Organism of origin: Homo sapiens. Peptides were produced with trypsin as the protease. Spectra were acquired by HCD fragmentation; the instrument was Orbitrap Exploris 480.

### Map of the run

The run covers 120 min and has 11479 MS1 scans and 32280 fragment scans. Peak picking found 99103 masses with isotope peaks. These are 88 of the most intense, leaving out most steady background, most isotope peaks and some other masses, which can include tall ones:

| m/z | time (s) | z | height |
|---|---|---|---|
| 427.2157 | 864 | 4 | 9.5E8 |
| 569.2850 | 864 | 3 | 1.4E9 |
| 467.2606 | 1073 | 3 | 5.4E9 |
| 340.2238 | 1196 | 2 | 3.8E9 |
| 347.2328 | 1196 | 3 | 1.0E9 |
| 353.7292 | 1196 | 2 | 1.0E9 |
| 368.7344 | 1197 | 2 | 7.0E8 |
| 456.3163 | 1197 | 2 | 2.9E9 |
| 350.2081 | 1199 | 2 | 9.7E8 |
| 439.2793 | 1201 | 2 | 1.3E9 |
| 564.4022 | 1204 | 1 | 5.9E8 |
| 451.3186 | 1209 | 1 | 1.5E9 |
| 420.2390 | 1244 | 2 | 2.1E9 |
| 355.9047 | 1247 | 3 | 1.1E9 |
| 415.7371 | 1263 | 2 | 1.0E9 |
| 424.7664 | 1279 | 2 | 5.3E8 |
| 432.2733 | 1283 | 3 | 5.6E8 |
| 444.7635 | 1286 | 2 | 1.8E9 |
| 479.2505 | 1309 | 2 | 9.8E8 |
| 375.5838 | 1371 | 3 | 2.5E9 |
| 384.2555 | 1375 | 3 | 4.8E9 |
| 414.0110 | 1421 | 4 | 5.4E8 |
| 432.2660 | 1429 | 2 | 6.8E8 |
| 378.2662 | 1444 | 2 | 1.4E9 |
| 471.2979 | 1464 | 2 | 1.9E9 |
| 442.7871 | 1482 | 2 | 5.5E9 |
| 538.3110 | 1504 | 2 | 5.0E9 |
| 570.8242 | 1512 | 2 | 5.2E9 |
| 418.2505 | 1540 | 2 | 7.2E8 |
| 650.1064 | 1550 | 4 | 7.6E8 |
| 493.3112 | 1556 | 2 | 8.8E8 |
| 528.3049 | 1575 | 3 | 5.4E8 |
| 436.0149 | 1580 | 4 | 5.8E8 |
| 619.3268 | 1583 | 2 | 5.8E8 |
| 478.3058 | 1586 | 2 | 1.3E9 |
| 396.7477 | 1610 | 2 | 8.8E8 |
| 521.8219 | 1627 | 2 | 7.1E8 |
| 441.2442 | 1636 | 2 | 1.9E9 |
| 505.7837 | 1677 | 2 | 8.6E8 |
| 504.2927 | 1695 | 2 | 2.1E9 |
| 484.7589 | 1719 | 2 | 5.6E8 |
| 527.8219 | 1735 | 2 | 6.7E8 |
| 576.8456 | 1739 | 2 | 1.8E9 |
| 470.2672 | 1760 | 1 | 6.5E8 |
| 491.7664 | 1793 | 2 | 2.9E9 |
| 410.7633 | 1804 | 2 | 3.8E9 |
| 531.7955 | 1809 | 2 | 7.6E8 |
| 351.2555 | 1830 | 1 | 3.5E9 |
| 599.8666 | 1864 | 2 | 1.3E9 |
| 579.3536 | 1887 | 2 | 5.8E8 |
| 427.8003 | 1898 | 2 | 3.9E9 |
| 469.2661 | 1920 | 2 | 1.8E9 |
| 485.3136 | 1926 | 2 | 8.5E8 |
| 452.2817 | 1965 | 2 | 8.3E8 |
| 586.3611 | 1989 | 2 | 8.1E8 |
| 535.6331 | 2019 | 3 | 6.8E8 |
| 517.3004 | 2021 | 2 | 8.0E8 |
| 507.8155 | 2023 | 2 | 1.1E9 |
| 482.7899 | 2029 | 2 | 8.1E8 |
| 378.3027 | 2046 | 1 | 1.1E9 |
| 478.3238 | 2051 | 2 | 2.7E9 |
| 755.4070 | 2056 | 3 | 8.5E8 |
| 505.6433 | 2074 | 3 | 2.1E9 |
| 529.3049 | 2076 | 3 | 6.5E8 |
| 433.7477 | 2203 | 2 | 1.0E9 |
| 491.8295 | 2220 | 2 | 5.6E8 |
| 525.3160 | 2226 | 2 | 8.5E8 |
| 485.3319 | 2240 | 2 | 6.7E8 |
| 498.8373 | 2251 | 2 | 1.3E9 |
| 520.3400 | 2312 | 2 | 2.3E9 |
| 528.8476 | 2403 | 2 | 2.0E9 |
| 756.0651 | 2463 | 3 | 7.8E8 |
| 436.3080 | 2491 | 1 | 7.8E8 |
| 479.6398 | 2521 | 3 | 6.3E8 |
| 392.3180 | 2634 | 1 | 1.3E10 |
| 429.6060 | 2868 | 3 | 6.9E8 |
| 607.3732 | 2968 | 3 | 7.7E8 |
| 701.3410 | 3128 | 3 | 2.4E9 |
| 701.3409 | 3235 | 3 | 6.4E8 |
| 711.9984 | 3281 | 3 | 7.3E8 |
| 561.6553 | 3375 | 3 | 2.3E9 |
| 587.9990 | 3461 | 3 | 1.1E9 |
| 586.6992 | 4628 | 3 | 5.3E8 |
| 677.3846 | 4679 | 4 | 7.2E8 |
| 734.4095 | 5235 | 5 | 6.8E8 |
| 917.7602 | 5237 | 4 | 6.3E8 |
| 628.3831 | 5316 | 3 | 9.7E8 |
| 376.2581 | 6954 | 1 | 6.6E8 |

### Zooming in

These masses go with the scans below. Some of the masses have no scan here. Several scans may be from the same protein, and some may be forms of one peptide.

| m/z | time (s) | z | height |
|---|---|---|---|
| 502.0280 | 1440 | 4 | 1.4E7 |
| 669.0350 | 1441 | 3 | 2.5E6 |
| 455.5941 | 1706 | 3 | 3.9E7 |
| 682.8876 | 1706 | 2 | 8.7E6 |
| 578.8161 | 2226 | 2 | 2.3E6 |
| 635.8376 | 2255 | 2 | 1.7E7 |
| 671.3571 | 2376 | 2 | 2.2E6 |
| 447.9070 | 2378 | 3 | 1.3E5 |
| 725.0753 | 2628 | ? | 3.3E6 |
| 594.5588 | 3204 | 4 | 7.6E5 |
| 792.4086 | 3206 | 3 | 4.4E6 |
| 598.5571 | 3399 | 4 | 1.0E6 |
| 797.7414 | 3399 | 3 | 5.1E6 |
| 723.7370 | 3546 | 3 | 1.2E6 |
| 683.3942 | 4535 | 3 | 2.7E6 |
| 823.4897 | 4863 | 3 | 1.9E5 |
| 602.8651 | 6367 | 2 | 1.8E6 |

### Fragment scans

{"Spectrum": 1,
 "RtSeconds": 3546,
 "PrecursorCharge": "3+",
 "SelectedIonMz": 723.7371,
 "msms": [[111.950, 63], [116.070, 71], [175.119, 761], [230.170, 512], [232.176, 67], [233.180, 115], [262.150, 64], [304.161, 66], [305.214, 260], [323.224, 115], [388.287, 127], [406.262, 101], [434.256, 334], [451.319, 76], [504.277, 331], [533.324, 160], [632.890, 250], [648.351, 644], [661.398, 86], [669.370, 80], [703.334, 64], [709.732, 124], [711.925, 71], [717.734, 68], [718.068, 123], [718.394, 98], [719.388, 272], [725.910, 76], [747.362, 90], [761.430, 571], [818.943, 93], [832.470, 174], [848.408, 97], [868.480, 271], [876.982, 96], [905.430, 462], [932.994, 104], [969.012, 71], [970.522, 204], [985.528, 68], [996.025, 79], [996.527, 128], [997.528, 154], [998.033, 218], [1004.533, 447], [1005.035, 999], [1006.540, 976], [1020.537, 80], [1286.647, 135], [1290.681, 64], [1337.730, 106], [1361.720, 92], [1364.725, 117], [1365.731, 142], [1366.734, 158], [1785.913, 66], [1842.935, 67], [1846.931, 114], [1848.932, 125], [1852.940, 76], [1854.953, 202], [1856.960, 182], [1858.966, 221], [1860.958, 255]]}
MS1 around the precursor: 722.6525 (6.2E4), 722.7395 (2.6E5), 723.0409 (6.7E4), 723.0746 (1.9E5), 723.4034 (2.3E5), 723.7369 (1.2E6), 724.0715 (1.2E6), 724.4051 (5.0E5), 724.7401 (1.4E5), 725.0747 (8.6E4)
Sequences that fit:
#1 [+304.2071]-EVDALK[+304.2071]GTNESLER	very strong
Fragment annotation: 175.12 = y1 | 304.16 = y2 | 305.21 = whole tag | 406.26 = a1 | 434.26 = b1 | 504.28 = y4 | 533.32 = b2 | 632.89 = b6 2+ | 648.35 = b3 | 661.40 = b7 2+ | 669.37 = y9 2+ | 711.93 = b8 2+ | 717.73 = precursor-H2O 3+ | 718.07 = precursor-H2O 3+ isotope | 719.39 = b4 | 725.91 = y10 2+ | 747.36 = y6 | 761.43 = y11 2+ | 818.94 = y12 2+ | 832.47 = b5 | 848.41 = y7 | 868.48 = y13 2+ | 876.98 = b11 2+ | 905.43 = y8 | 1337.73 = y9

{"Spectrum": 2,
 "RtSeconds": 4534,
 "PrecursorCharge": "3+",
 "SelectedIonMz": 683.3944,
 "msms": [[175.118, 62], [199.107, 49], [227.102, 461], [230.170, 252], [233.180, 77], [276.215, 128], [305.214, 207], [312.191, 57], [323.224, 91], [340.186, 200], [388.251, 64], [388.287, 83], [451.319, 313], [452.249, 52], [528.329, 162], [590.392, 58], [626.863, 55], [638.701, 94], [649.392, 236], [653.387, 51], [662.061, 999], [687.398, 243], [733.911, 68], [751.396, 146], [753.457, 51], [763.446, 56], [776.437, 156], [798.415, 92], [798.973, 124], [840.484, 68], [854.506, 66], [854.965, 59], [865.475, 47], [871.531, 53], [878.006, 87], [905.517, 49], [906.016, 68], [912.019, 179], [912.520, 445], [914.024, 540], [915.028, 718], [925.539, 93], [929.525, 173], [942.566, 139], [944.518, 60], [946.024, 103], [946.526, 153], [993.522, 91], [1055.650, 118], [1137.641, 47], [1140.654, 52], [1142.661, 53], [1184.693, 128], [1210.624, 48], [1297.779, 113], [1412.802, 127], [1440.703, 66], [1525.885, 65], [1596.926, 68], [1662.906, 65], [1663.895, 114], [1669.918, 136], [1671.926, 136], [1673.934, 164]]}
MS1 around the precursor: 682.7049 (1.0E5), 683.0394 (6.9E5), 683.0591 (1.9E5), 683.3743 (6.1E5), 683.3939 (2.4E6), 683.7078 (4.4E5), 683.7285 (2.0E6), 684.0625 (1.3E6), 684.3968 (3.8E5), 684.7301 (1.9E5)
Sequences that fit:
#1 [+304.2071]-M[+15.9949]ALDIEIATYRK[+304.2071]	very strong
Fragment annotation: 305.21 = whole tag | 451.32 = y1 | 452.25 = b1 | 528.33 = y6 2+ | 590.39 = y2-NH3 | 649.39 = y8 2+ | 662.06 = precursor-CH4SO 3+ | 687.40 = b4-CH4SO | 751.40 = b4 | 753.46 = y3-NH3 | 763.45 = y10 2+ | 798.97 = y11 2+ | 854.51 = y4-NH3 | 871.53 = y4 | 925.54 = y5-NH3 | 929.53 = b6-CH4SO | 942.57 = y5 | 993.52 = b6 | 1055.65 = y6 | 1184.69 = y7 | 1297.78 = y8 | 1412.80 = y9 | 1525.89 = y10 | 1596.93 = y11

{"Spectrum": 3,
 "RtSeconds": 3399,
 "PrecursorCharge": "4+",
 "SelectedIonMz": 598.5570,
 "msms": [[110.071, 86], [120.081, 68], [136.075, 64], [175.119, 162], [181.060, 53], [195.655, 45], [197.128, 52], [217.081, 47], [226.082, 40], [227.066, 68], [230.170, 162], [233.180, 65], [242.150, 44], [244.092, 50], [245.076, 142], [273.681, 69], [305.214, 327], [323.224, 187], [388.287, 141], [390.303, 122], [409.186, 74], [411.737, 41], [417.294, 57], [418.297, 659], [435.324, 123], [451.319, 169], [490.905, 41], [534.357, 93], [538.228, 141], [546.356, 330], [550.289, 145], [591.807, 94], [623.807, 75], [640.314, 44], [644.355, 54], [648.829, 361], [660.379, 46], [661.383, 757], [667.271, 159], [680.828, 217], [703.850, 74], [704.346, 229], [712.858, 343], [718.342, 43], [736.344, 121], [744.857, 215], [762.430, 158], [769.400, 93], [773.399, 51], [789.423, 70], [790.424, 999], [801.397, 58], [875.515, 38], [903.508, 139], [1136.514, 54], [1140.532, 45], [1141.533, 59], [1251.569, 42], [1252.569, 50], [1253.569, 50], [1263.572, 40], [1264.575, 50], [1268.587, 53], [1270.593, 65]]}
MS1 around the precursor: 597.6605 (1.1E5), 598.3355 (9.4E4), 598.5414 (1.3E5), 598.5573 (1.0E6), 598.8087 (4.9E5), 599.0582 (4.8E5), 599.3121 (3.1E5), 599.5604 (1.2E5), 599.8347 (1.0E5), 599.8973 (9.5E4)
Sequences that fit:
#1 [+304.2071]-LQDEIQNM[+15.9949]K[+304.2071]EEM[+31.9898]AR	strong
Fragment annotation: 175.12 = y1 | 217.08 = DE-CO internal | 227.07 = DE-H2O internal | 242.15 = IQ internal | 244.09 = QD internal | 245.08 = DE internal | 305.21 = whole tag | 390.30 = a1 | 409.19 = y3 | 418.30 = b1 | 538.23 = y4 | 546.36 = b2 | 550.29 = y6 2+ | 591.81 = y7-CH4SO 2+ | 623.81 = y7 2+ | 644.36 = b3-NH3 | 648.83 = y8-CH4SO 2+ | 661.38 = b3 | 667.27 = y5 | 680.83 = y8 2+ | 712.86 = y9-CH4SO 2+ | 736.34 = y9-NH3 2+ | 744.86 = y9 2+ | 762.43 = a4 | 769.40 = y10-CH4SO 2+ | 773.40 = b4-NH3 | 790.42 = b4 | 801.40 = y10 2+ | 875.52 = a5 | 903.51 = b5

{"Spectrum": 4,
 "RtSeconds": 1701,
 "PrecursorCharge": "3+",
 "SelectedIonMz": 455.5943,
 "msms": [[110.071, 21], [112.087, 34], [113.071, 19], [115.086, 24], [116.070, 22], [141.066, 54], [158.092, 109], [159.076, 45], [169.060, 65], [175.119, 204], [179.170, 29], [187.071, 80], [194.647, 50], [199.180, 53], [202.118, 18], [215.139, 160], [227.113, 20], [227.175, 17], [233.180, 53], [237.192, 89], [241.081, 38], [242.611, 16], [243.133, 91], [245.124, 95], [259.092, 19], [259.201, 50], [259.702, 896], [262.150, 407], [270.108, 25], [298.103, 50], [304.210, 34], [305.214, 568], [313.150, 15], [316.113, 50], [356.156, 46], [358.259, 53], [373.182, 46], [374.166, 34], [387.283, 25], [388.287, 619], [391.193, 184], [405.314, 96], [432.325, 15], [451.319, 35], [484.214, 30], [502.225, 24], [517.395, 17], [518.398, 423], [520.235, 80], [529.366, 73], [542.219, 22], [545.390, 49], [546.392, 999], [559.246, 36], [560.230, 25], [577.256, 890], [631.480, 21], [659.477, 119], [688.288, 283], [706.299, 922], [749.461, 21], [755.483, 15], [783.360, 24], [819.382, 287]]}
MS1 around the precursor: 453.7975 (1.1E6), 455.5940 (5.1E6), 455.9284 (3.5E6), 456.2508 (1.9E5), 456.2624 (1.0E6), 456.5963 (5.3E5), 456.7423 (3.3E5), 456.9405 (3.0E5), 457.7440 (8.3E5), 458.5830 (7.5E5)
Sequences that fit:
#1 K[+304.2071]LLEGEESR	strong
#2 [+304.2071]-KLLEGEESR	very weak
Positional isomers that this scan does not fully resolve.
Fragment annotation for the first candidate: 112.09 = imm. R-NH3 | 158.09 = y1-NH3 | 159.08 = EG-CO internal | 169.06 = EG-H2O internal | 175.12 = y1 | 187.07 = EG internal | 199.18 = LL-CO internal | 215.14 = LE-CO internal | 227.18 = LL internal | 241.08 = EE-H2O internal | 243.13 = LE internal | 245.12 = y2-NH3 | 259.09 = EE internal | 262.15 = y2 | 298.10 = EGE-H2O internal | 305.21 = whole tag | 316.11 = EGE internal | 373.18 = y3-H2O | 374.17 = y3-NH3 | 391.19 = y3 | 405.31 = a1 | 502.23 = y4-H2O | 518.40 = a2 | 520.24 = y4 | 529.37 = b2-NH3 | 546.39 = b2 | 559.25 = y5-H2O | 560.23 = y5-NH3 | 577.26 = y5 | 631.48 = a3 | 659.48 = b3 | 688.29 = y6-H2O | 706.30 = y6 | 819.38 = y7

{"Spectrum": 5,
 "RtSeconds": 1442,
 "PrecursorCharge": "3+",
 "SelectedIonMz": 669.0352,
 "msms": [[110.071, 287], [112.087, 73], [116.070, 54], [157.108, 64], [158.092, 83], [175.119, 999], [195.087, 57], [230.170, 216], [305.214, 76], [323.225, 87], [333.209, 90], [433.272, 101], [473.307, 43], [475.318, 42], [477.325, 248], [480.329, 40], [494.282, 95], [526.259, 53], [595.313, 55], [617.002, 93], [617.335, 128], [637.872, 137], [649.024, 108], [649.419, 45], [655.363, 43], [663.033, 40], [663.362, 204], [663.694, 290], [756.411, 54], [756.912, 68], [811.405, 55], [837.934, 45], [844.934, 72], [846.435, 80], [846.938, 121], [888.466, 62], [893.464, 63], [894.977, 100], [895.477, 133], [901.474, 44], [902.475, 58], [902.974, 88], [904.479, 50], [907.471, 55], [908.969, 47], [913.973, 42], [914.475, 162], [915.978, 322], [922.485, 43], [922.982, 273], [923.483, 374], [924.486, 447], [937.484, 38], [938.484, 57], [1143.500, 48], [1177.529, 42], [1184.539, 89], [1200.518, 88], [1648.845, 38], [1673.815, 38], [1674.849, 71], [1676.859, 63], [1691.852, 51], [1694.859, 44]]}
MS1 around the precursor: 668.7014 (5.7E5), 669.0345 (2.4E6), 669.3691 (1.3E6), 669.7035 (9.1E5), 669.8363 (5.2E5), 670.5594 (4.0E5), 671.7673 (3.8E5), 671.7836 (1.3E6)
Sequences that fit:
#1 [+304.2071]-QAK[+304.2071]Q[+0.9840]ESTEYRR	strong
Fragment annotation: 112.09 = imm. R-NH3 | 157.11 = y1-H2O | 158.09 = y1-NH3 | 175.12 = y1 | 305.21 = whole tag | 433.27 = b1 | 494.28 = y3 | 663.03 = precursor-H2O 3+ | 663.36 = precursor-NH3 3+ | 663.69 = precursor-NH3 3+ isotope | 756.41 = b8 2+ | 756.91 = b8 2+ isotope | 811.41 = y6

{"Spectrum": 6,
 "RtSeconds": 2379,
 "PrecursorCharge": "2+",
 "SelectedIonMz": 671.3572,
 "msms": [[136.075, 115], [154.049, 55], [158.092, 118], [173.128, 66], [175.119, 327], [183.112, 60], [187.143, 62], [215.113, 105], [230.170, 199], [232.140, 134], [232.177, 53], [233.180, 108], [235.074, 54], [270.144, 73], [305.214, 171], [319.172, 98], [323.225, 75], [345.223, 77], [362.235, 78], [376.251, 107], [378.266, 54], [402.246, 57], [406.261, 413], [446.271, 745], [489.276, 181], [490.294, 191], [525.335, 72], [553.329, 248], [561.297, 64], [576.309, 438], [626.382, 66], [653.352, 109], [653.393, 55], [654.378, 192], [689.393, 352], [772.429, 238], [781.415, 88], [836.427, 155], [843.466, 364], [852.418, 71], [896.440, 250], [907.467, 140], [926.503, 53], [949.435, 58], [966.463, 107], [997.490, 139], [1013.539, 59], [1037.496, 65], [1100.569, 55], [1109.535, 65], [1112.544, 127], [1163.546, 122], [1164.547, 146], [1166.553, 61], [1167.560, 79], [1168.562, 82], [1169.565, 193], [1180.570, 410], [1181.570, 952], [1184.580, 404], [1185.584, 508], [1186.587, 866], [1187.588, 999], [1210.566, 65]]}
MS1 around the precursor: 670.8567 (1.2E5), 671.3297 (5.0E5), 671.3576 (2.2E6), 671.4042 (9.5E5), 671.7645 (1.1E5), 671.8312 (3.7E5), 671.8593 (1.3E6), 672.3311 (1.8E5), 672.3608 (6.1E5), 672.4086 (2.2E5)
Sequences that fit:
#1 [+304.2071]-ANYQDTIGR	very strong
Fragment annotation: 136.08 = imm. Y | 158.09 = y1-NH3 | 175.12 = y1 | 215.11 = y2-NH3 | 232.14 = y2 | 305.21 = whole tag | 345.22 = y3 | 376.25 = b1 | 446.27 = y4 | 490.29 = b2 | 561.30 = y5 | 653.35 = b3 | 781.42 = b4 | 852.42 = y7 | 896.44 = b5 | 949.44 = y8-NH3 | 966.46 = y8 | 997.49 = b6

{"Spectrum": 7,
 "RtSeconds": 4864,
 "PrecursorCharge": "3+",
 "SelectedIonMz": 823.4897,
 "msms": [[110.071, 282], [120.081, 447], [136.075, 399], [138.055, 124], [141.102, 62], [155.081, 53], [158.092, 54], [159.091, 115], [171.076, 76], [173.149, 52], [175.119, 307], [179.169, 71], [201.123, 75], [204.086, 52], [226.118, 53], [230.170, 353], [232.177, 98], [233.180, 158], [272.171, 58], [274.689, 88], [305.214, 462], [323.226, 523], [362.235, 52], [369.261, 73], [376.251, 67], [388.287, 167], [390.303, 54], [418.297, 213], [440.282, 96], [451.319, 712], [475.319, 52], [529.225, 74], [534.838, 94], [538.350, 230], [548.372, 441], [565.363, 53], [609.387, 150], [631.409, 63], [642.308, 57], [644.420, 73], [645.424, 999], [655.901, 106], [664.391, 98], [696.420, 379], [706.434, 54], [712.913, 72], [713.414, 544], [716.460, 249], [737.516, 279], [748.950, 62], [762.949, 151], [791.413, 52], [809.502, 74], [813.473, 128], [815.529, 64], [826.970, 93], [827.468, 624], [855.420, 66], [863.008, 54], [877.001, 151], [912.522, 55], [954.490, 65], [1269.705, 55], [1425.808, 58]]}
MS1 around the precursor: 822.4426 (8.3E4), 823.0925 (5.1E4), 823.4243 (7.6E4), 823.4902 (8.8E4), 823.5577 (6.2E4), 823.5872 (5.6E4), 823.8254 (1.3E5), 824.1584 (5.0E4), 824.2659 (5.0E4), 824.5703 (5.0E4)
Sequences that fit:
#1 [+304.2071]-K[+304.2071]PFSIEDVEVAPPK[+304.2071]	very strong
Fragment annotation: 120.08 = imm. F | 201.12 = SI internal | 274.69 = y2 2+ | 305.21 = whole tag | 369.26 = b1 2+ | 451.32 = y1 | 534.84 = b4 2+ | 548.37 = y2 | 645.42 = y3 | 655.90 = b6 2+ | 713.41 = b7 2+ | 716.46 = y4 | 737.52 = b1 | 762.95 = b8 2+ | 815.53 = y5 | 827.47 = b9 2+ | 877.00 = b10 2+ | 912.52 = b11 2+ | 1269.71 = y9-H2O | 1425.81 = b7

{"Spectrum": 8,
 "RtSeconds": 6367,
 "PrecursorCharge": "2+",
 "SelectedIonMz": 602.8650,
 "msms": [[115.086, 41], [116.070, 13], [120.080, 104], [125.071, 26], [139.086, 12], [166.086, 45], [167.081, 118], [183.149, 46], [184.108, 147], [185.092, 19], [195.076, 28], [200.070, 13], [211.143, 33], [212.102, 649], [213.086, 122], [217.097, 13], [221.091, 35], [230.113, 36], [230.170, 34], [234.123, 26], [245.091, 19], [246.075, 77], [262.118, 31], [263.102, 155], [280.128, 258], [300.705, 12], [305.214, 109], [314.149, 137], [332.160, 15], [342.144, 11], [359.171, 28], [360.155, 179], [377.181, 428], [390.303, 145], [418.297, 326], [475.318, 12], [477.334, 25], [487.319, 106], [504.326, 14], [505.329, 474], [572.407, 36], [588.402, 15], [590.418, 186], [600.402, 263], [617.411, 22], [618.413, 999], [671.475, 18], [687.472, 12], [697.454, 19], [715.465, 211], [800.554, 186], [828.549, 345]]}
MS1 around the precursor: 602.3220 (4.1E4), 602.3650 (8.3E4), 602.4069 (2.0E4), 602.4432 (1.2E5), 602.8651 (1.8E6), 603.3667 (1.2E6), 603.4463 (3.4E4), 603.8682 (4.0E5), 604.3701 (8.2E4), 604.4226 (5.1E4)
Sequences that fit:
#1 [+304.2071]-ISLPLPNF	very strong
Fragment annotation: 120.08 = imm. F | 166.09 = y1 | 183.15 = LP-CO internal | 184.11 = PN-CO internal | 211.14 = LP internal | 212.10 = PN internal | 262.12 = y2-H2O | 263.10 = y2-NH3 | 280.13 = y2 | 305.21 = whole tag | 359.17 = y3-H2O | 360.16 = y3-NH3 | 377.18 = y3 | 390.30 = a1 | 418.30 = b1 | 477.33 = a2 | 487.32 = b2-H2O | 505.33 = b2 | 590.42 = a3 | 600.40 = b3-H2O | 618.41 = b3 | 687.47 = a4 | 697.45 = b4-H2O | 715.47 = b4 | 800.55 = a5 | 828.55 = b5

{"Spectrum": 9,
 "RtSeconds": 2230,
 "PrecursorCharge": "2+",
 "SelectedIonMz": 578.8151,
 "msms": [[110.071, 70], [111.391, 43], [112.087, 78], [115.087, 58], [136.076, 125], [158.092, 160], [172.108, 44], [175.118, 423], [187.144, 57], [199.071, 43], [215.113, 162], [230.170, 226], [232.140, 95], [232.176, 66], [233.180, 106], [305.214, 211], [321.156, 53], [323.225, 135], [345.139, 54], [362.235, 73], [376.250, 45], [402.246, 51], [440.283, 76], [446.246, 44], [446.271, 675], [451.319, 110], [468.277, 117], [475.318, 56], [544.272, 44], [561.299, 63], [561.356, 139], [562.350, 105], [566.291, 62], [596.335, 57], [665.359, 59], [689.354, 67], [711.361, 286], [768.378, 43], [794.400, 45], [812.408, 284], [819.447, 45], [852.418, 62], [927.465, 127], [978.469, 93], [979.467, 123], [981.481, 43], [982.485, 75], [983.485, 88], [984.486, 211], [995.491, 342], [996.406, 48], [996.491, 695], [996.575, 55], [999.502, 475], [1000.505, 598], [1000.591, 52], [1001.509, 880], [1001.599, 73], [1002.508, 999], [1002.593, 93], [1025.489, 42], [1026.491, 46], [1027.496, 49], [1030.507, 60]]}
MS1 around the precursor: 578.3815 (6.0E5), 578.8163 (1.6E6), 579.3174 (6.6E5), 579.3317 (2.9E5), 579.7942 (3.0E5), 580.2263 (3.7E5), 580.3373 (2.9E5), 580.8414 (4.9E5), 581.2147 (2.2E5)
Compared with scan 6, the neutral mass is about 185.08 Da lighter. Shared peaks include scan 6's y1, y2, y4 and y5. Moved by the same mass: that scan's b3 to 468.28 (b1 here), b4 to 596.34 (b2 here), b5 to 711.36 (b3 here), b6 to 812.41 (b4 here).
Sequences that fit:
#1 [+304.2071]-YQDTIGR	very strong
Fragment annotation: 112.09 = imm. R-NH3 | 136.08 = imm. Y | 158.09 = y1-NH3 | 175.12 = y1 | 215.11 = y2-NH3 | 232.14 = y2 | 305.21 = whole tag | 345.14 = QDT internal | 440.28 = a1 | 446.27 = y4 | 468.28 = b1 | 544.27 = y5-NH3 | 561.30 = y5 | 596.34 = b2 | 689.35 = y6 | 711.36 = b3 | 794.40 = b4-H2O | 812.41 = b4

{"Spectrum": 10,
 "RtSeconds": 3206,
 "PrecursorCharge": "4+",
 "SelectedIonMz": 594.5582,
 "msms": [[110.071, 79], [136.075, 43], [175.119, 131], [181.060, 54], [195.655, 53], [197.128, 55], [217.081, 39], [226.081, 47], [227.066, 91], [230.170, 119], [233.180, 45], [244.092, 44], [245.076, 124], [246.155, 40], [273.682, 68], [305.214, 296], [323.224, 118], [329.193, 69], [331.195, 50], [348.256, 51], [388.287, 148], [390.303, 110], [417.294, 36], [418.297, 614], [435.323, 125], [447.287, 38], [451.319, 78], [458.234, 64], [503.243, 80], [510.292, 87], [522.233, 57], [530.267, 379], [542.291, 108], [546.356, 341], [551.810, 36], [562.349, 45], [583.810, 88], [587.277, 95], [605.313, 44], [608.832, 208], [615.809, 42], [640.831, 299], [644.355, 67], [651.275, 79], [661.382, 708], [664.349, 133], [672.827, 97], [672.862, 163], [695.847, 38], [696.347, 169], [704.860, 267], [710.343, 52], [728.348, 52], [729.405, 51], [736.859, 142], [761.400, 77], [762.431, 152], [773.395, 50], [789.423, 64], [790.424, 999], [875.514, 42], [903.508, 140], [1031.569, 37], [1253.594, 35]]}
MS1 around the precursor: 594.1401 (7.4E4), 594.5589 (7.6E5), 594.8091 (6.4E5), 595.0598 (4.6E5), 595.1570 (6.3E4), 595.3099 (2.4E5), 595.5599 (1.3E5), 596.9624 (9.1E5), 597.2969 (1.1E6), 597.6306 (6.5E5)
Relative to scan 3, the neutral mass is about 16.00 Da lighter. The peaks in common include scan 3's b1, b2, b3, b4, b5 and y1. Shifted by that mass, divided by the ion's charge: scan 3's y4 to 522.23, y5 to 651.28, y6 2+ to 542.29, y7 2+ to 615.81, y8 2+ to 672.83.
Sequences that fit:
#1 [+304.2071]-LQDEIQNM[+15.9949]K[+304.2071]EEM[+15.9949]AR	very strong
Fragment annotation: 175.12 = y1 | 217.08 = DE-CO internal | 227.07 = DE-H2O internal | 244.09 = QD internal | 245.08 = DE internal | 246.16 = y2 | 305.21 = whole tag | 329.19 = y3-CH4SO | 390.30 = a1 | 418.30 = b1 | 458.23 = y4-CH4SO | 510.29 = y6-CH4SO 2+ | 522.23 = y4 | 542.29 = y6 2+ | 546.36 = b2 | 562.35 = K[+304.2071]E internal | 583.81 = y7-CH4SO 2+ | 587.28 = y5-CH4SO | 615.81 = y7 2+ | 640.83 = y8-CH4SO 2+ | 644.36 = b3-NH3 | 651.28 = y5 | 661.38 = b3 | 672.83 = y8 2+ | 704.86 = y9-CH4SO 2+ | 728.35 = y9-NH3 2+ | 736.86 = y9 2+ | 762.43 = a4 | 773.40 = b4-NH3 | 790.42 = b4 | 875.51 = a5 | 903.51 = b5 | 1031.57 = b6

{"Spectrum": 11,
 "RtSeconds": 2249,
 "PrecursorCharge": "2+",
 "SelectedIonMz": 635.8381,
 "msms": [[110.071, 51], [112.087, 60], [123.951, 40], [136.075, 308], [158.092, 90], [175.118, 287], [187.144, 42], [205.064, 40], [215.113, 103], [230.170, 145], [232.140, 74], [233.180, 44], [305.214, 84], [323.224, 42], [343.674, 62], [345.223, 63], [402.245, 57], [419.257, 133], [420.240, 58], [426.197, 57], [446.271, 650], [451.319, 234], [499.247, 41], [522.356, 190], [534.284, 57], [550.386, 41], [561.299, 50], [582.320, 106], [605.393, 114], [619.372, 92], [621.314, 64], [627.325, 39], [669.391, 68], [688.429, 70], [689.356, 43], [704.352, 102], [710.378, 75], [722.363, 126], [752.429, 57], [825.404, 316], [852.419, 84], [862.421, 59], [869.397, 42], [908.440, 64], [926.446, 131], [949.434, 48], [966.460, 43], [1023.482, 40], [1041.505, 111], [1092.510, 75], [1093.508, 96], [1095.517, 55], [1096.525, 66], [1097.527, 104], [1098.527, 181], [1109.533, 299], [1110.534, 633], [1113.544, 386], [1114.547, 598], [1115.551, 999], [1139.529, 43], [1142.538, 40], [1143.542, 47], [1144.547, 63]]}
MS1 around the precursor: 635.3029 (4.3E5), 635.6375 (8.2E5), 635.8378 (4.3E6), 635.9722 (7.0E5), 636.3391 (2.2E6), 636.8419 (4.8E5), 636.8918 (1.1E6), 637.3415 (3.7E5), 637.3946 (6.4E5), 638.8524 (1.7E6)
Compared with scan 6, the neutral mass is about 71.04 Da lighter. Shared peaks include scan 6's y1, y2, y3, y4, y5 and y7. Shifted by that mass: that scan's b2 to 419.26 (b1 here), b3 to 582.32 (b2 here), b4 to 710.38 (b3 here), b5 to 825.40 (b4 here), b6 to 926.45 (b5 here).
Sequences that fit:
#1 [+304.2071]-NYQDTIGR	very strong
Fragment annotation: 112.09 = imm. R-NH3 | 136.08 = imm. Y | 158.09 = y1-NH3 | 175.12 = y1 | 215.11 = y2-NH3 | 232.14 = y2 | 305.21 = whole tag | 345.22 = y3 | 419.26 = b1 | 446.27 = y4 | 561.30 = y5 | 582.32 = b2 | 627.33 = precursor-NH3 2+ | 689.36 = y6 | 710.38 = b3 | 825.40 = b4 | 852.42 = y7 | 908.44 = b5-H2O | 926.45 = b5

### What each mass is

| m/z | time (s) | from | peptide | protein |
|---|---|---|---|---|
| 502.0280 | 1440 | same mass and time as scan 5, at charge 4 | [+304.2071]-QAK[+304.2071]Q[+0.9840]ESTEYRR | VIM |
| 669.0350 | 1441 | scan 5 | [+304.2071]-QAK[+304.2071]Q[+0.9840]ESTEYRR | VIM |
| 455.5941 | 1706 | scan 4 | K[+304.2071]LLEGEESR (site uncertain) | VIM (or a close relative) |
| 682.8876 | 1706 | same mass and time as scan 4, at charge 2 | K[+304.2071]LLEGEESR (site uncertain) | VIM (or a close relative) |
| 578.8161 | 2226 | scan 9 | [+304.2071]-YQDTIGR | VIM |
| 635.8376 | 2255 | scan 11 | [+304.2071]-NYQDTIGR | VIM |
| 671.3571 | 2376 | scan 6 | [+304.2071]-ANYQDTIGR | VIM |
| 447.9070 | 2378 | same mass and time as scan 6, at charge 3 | [+304.2071]-ANYQDTIGR | VIM |
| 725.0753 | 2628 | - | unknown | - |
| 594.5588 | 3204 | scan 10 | [+304.2071]-LQDEIQNM[+15.9949]K[+304.2071]EEM[+15.9949]AR | VIM |
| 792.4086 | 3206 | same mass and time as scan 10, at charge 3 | [+304.2071]-LQDEIQNM[+15.9949]K[+304.2071]EEM[+15.9949]AR | VIM |
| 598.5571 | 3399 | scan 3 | [+304.2071]-LQDEIQNM[+15.9949]K[+304.2071]EEM[+31.9898]AR | VIM |
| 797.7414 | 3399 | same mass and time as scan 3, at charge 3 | [+304.2071]-LQDEIQNM[+15.9949]K[+304.2071]EEM[+31.9898]AR | VIM |
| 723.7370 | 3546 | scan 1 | [+304.2071]-EVDALK[+304.2071]GTNESLER | VIM |
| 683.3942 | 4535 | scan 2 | [+304.2071]-M[+15.9949]ALDIEIATYRK[+304.2071] | VIM (or a close relative) |
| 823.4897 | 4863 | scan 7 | [+304.2071]-K[+304.2071]PFSIEDVEVAPPK[+304.2071] | ADH1B |
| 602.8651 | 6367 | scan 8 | [+304.2071]-ISLPLPNF | VIM (or a close relative) |

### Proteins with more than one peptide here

- Scans 1, 2, 3, 4, 5, 6, 8, 9, 10 and 11: 9 peptides of Vimentin (VIM, P08670). These scans cover residues 311-321, 329-342, 356-378 and 391-418 of its 466 residues. 3 of the peptides could also come from a close relative.